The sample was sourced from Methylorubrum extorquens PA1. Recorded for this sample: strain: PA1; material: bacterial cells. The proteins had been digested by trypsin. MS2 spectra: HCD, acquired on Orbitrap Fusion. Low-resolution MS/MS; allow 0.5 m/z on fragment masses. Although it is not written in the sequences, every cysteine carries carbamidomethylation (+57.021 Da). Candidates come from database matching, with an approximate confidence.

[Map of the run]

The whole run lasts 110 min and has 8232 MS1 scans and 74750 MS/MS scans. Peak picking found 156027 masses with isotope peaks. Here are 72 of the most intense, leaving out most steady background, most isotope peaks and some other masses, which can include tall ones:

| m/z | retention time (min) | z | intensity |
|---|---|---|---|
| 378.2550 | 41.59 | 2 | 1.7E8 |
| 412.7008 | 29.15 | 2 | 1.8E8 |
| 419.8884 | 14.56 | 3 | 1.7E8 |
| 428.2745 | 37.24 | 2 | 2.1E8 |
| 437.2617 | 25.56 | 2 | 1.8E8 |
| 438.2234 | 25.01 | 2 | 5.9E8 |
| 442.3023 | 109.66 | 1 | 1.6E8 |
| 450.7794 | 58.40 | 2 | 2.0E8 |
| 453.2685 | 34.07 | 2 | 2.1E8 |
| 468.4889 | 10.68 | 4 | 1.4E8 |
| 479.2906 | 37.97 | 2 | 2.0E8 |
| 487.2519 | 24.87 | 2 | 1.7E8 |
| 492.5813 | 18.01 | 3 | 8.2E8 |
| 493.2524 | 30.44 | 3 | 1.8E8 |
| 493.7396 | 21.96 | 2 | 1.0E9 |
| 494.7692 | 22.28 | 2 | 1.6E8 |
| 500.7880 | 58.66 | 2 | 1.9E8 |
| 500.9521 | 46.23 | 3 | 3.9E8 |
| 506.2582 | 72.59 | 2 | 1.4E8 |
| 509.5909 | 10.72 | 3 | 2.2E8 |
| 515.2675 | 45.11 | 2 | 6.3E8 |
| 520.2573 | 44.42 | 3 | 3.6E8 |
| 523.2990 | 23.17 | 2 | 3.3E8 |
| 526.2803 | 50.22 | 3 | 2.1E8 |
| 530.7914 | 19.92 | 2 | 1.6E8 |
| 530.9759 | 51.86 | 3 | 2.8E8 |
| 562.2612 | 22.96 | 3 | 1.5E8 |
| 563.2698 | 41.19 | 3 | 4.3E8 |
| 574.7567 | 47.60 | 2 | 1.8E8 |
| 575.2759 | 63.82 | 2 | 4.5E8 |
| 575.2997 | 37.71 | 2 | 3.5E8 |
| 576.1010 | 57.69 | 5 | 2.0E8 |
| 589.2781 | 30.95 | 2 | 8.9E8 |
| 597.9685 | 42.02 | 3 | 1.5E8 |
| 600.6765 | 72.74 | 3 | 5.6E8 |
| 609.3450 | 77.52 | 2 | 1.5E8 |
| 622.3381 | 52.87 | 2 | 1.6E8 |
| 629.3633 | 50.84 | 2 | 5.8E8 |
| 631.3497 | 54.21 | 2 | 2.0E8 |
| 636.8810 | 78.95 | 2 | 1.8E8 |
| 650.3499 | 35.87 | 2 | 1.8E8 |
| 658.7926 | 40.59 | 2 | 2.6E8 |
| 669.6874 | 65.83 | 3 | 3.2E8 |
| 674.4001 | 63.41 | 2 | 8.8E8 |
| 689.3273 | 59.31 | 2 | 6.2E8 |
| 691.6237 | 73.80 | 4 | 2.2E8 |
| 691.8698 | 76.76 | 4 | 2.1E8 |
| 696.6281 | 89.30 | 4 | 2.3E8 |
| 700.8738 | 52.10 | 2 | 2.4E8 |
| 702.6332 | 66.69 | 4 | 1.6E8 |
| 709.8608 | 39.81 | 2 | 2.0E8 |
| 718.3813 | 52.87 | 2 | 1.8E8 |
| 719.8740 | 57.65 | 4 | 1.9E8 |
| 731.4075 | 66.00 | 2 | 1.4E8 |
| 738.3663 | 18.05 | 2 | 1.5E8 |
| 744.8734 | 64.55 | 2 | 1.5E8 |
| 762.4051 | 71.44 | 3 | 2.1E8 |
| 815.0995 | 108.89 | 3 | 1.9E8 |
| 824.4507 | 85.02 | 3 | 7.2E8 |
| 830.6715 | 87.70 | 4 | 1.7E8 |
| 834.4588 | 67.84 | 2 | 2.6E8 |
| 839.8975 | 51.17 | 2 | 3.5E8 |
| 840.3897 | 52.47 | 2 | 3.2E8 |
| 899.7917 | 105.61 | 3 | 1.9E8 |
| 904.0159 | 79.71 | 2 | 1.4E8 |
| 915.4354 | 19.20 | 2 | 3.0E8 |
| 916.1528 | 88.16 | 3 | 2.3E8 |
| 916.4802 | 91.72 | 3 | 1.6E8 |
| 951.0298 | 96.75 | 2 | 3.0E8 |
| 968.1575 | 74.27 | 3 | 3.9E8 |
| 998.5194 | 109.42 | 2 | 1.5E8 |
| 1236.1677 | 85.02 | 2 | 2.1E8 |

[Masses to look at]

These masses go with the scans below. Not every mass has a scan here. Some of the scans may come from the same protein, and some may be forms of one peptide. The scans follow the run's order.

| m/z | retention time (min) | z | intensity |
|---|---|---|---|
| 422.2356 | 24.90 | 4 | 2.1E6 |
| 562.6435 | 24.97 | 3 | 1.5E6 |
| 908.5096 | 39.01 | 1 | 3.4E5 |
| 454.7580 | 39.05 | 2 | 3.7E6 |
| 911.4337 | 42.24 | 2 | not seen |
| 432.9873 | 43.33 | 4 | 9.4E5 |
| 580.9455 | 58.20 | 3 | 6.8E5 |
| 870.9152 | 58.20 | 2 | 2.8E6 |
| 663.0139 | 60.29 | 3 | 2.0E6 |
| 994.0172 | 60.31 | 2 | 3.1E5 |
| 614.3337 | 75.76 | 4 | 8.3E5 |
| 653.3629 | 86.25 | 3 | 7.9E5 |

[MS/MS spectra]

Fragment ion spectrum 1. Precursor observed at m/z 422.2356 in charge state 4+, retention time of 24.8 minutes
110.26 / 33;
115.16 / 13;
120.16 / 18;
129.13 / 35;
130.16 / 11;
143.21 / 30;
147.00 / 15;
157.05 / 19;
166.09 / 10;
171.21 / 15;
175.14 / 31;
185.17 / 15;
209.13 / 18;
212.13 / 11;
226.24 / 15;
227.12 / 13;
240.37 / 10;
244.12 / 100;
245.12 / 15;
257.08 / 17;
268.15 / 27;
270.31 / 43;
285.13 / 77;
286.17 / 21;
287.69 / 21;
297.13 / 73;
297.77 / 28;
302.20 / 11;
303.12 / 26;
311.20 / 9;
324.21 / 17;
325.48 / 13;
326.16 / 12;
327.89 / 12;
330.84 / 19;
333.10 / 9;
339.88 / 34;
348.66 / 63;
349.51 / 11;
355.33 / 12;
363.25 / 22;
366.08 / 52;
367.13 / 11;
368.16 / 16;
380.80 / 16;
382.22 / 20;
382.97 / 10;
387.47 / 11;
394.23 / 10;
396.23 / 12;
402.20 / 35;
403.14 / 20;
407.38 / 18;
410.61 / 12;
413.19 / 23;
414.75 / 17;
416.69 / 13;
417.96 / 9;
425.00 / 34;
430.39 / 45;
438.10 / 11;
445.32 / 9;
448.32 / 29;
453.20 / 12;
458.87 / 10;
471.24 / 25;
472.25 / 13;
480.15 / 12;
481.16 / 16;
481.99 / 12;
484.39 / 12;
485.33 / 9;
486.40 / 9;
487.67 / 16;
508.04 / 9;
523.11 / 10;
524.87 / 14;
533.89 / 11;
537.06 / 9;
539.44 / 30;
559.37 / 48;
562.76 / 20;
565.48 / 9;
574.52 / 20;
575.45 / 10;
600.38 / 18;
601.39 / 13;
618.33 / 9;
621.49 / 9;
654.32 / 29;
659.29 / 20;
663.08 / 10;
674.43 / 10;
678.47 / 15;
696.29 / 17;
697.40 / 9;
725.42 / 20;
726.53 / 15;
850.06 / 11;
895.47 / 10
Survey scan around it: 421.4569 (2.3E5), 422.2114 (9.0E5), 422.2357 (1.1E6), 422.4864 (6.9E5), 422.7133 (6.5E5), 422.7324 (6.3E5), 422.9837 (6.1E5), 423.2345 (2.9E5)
Candidates, best first: {"LVRDHGLGLADHVQR": 0.99}
Peak annotations:
110.26  imm H
175.14  y1
185.17  a2 or b3^2+
270.31  y4^2+
285.13  y2-18
303.12  y2
311.20  b5^2+
339.88  b6^2+
396.23  b7^2+
402.20  y3
425.00  b8^2+
448.32  y8^2+
574.52  b11^2+
654.32  y5
659.29  y12^2+
725.42  y6
895.47  y8

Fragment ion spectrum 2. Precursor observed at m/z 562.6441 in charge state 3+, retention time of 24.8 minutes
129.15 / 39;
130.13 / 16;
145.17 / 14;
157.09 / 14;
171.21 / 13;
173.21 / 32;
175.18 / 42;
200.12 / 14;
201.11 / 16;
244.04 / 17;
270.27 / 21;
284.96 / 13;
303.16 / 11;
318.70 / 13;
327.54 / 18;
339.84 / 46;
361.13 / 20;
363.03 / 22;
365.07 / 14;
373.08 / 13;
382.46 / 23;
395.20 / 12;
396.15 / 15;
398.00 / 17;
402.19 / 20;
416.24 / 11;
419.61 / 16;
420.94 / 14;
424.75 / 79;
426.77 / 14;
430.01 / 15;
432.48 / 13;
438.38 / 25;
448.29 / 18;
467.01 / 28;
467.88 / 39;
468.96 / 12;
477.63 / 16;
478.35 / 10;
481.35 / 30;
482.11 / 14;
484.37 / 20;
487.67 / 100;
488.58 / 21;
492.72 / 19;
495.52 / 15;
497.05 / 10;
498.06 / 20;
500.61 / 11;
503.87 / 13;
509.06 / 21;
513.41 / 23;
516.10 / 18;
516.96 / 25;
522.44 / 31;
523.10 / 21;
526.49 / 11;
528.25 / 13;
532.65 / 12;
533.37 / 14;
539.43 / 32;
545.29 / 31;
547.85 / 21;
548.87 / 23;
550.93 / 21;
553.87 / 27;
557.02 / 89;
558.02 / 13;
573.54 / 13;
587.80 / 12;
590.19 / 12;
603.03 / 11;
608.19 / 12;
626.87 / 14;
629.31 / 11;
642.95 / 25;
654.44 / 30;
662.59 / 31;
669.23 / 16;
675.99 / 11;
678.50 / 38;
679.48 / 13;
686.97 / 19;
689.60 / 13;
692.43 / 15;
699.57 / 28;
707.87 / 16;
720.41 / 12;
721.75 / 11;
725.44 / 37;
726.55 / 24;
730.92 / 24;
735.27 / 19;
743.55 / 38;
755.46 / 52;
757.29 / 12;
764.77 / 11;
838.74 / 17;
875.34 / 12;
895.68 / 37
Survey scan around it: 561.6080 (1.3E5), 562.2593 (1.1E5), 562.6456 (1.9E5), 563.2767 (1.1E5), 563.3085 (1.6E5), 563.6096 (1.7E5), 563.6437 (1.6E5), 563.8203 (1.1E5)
The same neutral mass as scan 1, in a different charge state and at about the same time. The peaks in common include scan 1's b6^2+, b8^2+, y1, y5, y6 and y8.
Candidates, best first: {"LVRDHGLGLADHVQR": 0.99}
Peak annotations:
175.18  y1
339.84  b6^2+
424.75  b8^2+
481.35  b9^2+
484.37  b4
516.96  b10^2+
533.37  y10^2+
539.43  y4
557.02  parent-18^3+
642.95  b12^2+
654.44  y5
678.50  b6
679.48  b6 13C
692.43  b13^2+
725.44  y6
895.68  y8

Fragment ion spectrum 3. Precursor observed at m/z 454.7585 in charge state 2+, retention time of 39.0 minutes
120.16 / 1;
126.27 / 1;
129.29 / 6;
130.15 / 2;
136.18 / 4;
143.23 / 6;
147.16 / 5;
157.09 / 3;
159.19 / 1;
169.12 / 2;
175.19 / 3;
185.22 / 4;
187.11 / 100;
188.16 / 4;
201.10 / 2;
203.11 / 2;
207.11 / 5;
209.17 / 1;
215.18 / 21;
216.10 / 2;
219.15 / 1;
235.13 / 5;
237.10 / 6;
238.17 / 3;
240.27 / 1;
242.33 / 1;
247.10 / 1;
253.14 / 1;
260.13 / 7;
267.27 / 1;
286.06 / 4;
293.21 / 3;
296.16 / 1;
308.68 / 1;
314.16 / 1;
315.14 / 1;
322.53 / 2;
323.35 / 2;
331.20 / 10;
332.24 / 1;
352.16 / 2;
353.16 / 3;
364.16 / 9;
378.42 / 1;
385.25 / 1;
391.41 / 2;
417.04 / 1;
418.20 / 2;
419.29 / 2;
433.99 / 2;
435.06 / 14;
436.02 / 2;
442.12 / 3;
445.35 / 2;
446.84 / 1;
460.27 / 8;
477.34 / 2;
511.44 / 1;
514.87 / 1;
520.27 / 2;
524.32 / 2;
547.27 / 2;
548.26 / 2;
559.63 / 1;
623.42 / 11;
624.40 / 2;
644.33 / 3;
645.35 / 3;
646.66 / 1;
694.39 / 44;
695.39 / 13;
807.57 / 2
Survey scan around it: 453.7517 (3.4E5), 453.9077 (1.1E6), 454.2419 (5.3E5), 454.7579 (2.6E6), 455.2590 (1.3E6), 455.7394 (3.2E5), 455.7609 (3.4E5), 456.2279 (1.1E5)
Candidates, best first: {"TLAYEALK": 0.99}
Peak annotations:
136.18  imm Y
147.16  y1
187.11  a2
215.18  b2
260.13  y2
286.06  b3
331.20  y3
460.27  y4
623.42  y5
624.40  y5 13C
694.39  y6
695.39  y6 13C
807.57  y7

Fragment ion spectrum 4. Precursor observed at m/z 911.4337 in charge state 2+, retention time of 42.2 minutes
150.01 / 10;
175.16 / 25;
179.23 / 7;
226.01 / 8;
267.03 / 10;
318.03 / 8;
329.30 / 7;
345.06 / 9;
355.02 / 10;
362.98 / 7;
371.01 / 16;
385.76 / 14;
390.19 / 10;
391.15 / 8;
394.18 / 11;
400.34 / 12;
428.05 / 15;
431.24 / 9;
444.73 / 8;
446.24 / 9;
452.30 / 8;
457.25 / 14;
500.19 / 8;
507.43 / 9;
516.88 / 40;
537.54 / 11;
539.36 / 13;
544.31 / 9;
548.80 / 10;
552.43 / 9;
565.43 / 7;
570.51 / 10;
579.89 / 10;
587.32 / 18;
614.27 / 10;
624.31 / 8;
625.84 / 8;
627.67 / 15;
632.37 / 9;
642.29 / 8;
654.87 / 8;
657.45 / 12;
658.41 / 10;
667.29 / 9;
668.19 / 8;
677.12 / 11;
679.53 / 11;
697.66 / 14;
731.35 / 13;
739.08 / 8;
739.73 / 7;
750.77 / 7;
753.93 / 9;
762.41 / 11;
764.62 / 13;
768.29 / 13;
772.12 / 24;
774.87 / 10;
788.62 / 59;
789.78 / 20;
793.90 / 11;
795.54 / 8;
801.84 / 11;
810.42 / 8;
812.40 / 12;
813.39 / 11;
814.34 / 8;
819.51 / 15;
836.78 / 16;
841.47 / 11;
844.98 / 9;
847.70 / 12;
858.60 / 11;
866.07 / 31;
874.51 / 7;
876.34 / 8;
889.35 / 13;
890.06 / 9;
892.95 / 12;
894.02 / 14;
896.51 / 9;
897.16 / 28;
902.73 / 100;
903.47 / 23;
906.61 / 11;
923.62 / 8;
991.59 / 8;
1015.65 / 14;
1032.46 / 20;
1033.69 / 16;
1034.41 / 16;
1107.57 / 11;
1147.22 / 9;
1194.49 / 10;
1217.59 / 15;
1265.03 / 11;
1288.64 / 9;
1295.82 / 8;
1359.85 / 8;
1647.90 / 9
Candidates, best first: {"LACTAASDEDLACLRR": 0.99}
Peak annotations:
175.16  y1
345.06  b3
446.24  b4
500.19  b5-17
516.88  y8^2+
565.43  y9-18^2+
587.32  y4-17
788.62  y6
789.78  y6 13C
810.42  y14-18^2+
819.51  y14^2+
902.73  parent-18^2+
903.47  y7
1032.46  y8
1034.41  b10
1217.59  y10-17
1288.64  y11-17

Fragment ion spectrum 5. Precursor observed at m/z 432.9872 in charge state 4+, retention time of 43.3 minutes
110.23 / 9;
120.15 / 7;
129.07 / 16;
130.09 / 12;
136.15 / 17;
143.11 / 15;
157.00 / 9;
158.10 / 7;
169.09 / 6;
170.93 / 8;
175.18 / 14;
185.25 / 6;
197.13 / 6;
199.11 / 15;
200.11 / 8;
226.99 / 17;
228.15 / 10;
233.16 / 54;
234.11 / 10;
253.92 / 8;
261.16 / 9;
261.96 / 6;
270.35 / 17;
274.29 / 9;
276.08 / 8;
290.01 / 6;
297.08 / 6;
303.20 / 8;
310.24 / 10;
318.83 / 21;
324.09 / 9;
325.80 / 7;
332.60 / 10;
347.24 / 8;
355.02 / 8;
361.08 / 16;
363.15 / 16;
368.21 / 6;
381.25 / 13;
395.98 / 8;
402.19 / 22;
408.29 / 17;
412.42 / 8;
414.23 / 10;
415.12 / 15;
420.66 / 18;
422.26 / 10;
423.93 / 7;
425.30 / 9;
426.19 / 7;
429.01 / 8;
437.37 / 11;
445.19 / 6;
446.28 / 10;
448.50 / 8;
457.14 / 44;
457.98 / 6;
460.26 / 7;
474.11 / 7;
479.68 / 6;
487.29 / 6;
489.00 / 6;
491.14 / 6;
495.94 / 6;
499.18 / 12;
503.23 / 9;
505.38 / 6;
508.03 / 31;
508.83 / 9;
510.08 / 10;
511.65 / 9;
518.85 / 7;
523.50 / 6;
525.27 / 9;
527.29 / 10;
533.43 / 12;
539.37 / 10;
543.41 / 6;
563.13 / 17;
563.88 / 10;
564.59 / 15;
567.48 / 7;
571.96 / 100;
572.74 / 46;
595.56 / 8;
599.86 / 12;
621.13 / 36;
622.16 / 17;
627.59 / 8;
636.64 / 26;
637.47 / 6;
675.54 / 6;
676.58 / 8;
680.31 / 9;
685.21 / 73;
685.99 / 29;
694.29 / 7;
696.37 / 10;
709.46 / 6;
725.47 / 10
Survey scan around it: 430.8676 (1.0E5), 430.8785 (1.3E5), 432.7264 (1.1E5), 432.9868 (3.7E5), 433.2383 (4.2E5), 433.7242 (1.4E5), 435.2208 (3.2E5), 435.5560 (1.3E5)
Against scan 1, the neutral mass is about 43.01 Da heavier. Recurring here: scan 1's y1, y2, y3 and y6. Shifted by that mass, divided by the ion's charge: scan 1's b8^2+ to 446.28.
Candidates, best first: {"[+43.0058]-LVRDHGLGLADHVQR": 0.80}
Peak annotations:
110.23  imm H
157.00  b1
175.18  y1
303.20  y2
402.19  y3
446.28  b8^2+
527.29  b4
533.43  y10^2+
539.37  y4
725.47  y6

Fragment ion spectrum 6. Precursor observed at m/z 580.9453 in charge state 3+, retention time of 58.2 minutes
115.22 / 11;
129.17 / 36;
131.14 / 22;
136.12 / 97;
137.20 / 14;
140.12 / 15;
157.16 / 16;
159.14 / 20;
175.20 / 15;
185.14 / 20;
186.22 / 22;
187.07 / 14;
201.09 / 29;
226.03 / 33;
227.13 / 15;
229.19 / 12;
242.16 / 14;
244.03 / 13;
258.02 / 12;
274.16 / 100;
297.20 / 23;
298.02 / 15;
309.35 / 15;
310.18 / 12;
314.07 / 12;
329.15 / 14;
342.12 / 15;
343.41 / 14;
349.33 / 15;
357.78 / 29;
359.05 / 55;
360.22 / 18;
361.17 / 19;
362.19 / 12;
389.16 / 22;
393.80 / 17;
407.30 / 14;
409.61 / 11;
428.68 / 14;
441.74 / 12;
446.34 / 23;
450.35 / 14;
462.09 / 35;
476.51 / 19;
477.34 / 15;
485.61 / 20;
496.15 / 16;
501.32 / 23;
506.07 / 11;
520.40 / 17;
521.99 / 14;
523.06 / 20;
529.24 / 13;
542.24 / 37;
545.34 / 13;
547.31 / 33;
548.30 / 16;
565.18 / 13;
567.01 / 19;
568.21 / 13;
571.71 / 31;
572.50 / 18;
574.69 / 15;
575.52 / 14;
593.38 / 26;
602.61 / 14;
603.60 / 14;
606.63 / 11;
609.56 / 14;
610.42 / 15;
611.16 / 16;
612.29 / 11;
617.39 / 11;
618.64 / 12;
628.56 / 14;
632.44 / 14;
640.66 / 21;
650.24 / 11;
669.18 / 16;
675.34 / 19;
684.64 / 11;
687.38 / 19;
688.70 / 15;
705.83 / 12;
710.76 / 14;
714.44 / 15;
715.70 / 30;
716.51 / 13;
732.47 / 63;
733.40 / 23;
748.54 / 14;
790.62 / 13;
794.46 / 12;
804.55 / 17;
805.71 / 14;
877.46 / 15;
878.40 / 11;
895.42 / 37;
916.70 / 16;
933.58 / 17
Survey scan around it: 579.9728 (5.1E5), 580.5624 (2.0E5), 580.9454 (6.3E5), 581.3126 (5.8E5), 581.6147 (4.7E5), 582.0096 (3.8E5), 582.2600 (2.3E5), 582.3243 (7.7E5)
Candidates, best first: {"SAITNMDIYGQTGDVR": 0.99}
Peak annotations:
131.14  a2
136.12  imm Y
159.14  b2
175.20  y1
274.16  y2
389.16  y3
446.34  y4
547.31  y5
548.30  y5 13C
675.34  y6
732.47  y7
895.42  y8

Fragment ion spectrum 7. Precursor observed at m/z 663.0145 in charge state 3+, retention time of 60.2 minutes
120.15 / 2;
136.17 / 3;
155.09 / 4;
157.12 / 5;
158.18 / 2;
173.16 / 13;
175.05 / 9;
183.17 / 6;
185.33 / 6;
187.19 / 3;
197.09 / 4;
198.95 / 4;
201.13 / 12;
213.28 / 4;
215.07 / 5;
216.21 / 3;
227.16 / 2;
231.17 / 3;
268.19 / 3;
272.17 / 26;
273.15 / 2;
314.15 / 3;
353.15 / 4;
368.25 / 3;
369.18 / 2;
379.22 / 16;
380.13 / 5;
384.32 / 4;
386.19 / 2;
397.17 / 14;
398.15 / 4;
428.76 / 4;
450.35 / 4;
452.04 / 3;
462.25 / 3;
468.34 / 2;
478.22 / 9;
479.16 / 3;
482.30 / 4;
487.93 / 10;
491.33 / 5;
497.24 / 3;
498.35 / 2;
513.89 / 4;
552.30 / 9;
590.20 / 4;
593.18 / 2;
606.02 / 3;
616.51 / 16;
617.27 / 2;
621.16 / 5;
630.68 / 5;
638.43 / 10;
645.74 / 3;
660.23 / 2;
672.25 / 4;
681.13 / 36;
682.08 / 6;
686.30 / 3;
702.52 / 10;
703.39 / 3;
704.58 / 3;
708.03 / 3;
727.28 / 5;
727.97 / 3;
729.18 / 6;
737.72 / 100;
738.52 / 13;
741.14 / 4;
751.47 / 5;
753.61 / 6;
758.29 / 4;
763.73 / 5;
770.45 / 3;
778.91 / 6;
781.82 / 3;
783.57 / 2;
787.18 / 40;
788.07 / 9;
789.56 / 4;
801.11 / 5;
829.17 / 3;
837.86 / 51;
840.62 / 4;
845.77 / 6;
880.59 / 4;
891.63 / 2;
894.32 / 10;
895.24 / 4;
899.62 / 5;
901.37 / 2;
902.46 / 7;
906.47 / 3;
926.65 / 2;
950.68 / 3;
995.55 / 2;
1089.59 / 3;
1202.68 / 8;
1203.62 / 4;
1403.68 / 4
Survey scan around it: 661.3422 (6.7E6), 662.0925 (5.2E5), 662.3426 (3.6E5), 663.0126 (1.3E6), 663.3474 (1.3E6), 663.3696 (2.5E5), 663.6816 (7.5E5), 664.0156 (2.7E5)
Candidates, best first: {"EALTVLEQEGFVRNEPR": 0.99}
Peak annotations:
120.15  imm F
173.16  a2
175.05  y1
201.13  b2
272.17  y2
314.15  b3
397.17  b4-18
398.15  b4-18 13C
487.93  y8^2+
552.30  y9^2+
616.51  y10^2+
681.13  y11^2+
737.72  y12^2+
770.45  y6
787.18  y13^2+
837.86  y14^2+
894.32  y15^2+

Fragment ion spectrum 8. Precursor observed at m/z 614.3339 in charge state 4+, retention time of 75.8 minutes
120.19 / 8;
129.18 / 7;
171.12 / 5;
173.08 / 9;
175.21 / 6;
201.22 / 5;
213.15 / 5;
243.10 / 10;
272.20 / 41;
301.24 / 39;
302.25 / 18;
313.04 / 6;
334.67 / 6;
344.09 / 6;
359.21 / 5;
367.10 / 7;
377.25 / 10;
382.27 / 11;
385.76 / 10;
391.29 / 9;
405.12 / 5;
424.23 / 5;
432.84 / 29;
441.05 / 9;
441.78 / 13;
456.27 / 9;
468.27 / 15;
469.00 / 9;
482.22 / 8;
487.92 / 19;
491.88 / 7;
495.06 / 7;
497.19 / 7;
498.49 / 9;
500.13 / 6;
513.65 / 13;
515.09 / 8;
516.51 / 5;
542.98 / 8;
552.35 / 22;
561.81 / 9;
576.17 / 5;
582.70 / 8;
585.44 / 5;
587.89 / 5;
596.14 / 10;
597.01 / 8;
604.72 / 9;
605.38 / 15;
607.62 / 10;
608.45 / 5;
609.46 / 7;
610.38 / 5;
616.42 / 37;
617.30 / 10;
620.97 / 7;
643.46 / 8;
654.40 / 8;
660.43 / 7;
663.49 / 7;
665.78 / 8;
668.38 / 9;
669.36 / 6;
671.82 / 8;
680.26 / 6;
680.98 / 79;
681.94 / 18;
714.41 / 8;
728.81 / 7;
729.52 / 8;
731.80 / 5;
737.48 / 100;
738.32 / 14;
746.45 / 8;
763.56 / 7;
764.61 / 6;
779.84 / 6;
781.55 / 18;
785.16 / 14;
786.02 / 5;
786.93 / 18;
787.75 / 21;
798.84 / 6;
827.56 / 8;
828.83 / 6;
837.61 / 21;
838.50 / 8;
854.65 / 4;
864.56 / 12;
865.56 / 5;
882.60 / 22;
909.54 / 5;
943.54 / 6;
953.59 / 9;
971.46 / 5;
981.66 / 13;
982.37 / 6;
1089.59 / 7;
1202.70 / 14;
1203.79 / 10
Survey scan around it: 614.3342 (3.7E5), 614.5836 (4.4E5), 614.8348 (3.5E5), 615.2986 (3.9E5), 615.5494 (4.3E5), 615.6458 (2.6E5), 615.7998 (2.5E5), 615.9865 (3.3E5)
Relative to scan 7, the neutral mass is about 467.28 Da heavier. Recurring here: scan 7's y2, y8^2+, y9^2+, y10^2+, y11^2+, y12^2+, y13^2+ and y14^2+. Shifted by that mass: scan 7's b2 to 668.38 (b6 here), b3 to 781.55 (b7 here).
Candidates, best first: {"TPIREALTVLEQEGFVRNEPR": 0.99}
Peak annotations:
120.19  imm F
171.12  a2
175.21  y1
201.22  y3^2+
272.20  y2
385.76  y6^2+
391.29  b7^2+
441.78  b8^2+
468.27  b4
487.92  y8^2+
552.35  y9^2+
616.42  y10^2+
654.40  y5-17
668.38  b6
680.98  y11^2+
737.48  y12^2+
763.56  b7-18
781.55  b7
786.93  y13^2+
837.61  y14^2+
864.56  b8-18
882.60  b8
981.66  b9

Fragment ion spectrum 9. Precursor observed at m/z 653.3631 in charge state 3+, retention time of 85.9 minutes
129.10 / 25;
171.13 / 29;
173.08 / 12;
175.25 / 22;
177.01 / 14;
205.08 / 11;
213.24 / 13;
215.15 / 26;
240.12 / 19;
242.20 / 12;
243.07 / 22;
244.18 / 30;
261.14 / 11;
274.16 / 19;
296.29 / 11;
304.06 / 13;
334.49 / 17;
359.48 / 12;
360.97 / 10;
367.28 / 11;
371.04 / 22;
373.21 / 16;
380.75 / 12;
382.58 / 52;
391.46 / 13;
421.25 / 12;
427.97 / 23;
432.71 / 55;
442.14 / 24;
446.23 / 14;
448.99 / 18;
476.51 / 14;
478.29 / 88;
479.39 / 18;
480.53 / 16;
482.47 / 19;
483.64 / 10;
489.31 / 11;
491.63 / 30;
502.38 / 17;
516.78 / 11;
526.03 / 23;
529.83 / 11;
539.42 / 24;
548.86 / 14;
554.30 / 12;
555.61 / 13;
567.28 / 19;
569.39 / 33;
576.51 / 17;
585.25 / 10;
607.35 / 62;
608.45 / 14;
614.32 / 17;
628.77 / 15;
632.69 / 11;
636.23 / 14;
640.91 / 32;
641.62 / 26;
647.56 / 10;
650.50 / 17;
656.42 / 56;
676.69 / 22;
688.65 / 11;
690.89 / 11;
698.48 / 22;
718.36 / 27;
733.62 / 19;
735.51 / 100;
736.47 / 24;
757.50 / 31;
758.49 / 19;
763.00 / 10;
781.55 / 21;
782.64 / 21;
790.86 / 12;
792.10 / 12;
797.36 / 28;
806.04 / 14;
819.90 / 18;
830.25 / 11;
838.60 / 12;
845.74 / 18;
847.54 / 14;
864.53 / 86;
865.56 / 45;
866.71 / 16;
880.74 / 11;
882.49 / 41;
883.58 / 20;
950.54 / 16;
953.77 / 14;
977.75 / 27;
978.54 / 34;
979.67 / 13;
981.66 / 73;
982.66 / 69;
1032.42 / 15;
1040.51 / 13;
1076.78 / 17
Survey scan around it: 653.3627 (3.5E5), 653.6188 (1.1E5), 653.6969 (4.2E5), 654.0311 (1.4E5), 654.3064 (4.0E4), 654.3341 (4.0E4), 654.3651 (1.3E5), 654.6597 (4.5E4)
Against scan 8, this peptide measures about 496.24 Da lighter. Shared peaks include scan 8's b7, b7^2+, b8, b8^2+, b9 and y1. Shifted by that mass, divided by the ion's charge: scan 8's y12^2+ to 489.31 (y8^2+ here).
Candidates, best first: {"TPIREALTVLEQEGFVR": 0.99}
Peak annotations:
171.13  a2
175.25  y1
274.16  y2
391.46  b7^2+
421.25  y3
432.71  y7^2+ or b8-18^2+
442.14  b8^2+
478.29  y4
479.39  y4 13C
489.31  y8^2+
491.63  b9^2+
607.35  y5
608.45  y5 13C
647.56  parent-18^3+
676.69  b12^2+
735.51  y6
736.47  y6 13C
781.55  b7
864.53  y7
865.56  y7 13C
880.74  y15^2+
882.49  b8
883.58  b8 13C
981.66  b9
1076.78  y9 or b10-18

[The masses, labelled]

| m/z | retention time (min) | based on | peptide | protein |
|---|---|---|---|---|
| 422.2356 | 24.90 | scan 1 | LVRDHGLGLADHVQR | Transcriptional regulator, GntR family (A0A2N9AVZ8) |
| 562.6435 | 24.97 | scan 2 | LVRDHGLGLADHVQR | Transcriptional regulator, GntR family (A0A2N9AVZ8) |
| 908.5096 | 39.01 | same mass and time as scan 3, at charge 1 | TLAYEALK | Transcriptional regulator, GntR family (A0A2N9AVZ8) |
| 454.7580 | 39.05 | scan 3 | TLAYEALK | Transcriptional regulator, GntR family (A0A2N9AVZ8) |
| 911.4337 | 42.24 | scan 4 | LACTAASDEDLACLRR | Transcriptional regulator, GntR family (A0A2N9AVZ8) |
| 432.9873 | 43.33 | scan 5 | [+43.0058]-LVRDHGLGLADHVQR (uncertain) | Transcriptional regulator, GntR family (A0A2N9AVZ8), if the peptide is right |
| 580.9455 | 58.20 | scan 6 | SAITNMDIYGQTGDVR | Transcriptional regulator, GntR family (A0A2N9AVZ8) |
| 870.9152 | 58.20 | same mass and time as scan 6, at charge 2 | SAITNMDIYGQTGDVR | Transcriptional regulator, GntR family (A0A2N9AVZ8) |
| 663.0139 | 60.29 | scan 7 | EALTVLEQEGFVRNEPR | Transcriptional regulator, GntR family (A0A2N9AVZ8) |
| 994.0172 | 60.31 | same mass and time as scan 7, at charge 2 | EALTVLEQEGFVRNEPR | Transcriptional regulator, GntR family (A0A2N9AVZ8) |
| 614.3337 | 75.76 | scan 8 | TPIREALTVLEQEGFVRNEPR | Transcriptional regulator, GntR family (A0A2N9AVZ8) |
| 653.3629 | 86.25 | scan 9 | TPIREALTVLEQEGFVR | Transcriptional regulator, GntR family (A0A2N9AVZ8) |

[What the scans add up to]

- Scans 1, 2, 3, 4, 6, 7, 8 and 9: 7 peptides of Transcriptional regulator, GntR family (TK0001_4912, A0A2N9AVZ8, Methylorubrum extorquens). These scans cover residues 40-63, 78-98, 128-143 and 230-244 of its 250 residues. Scan 5 may belong here too.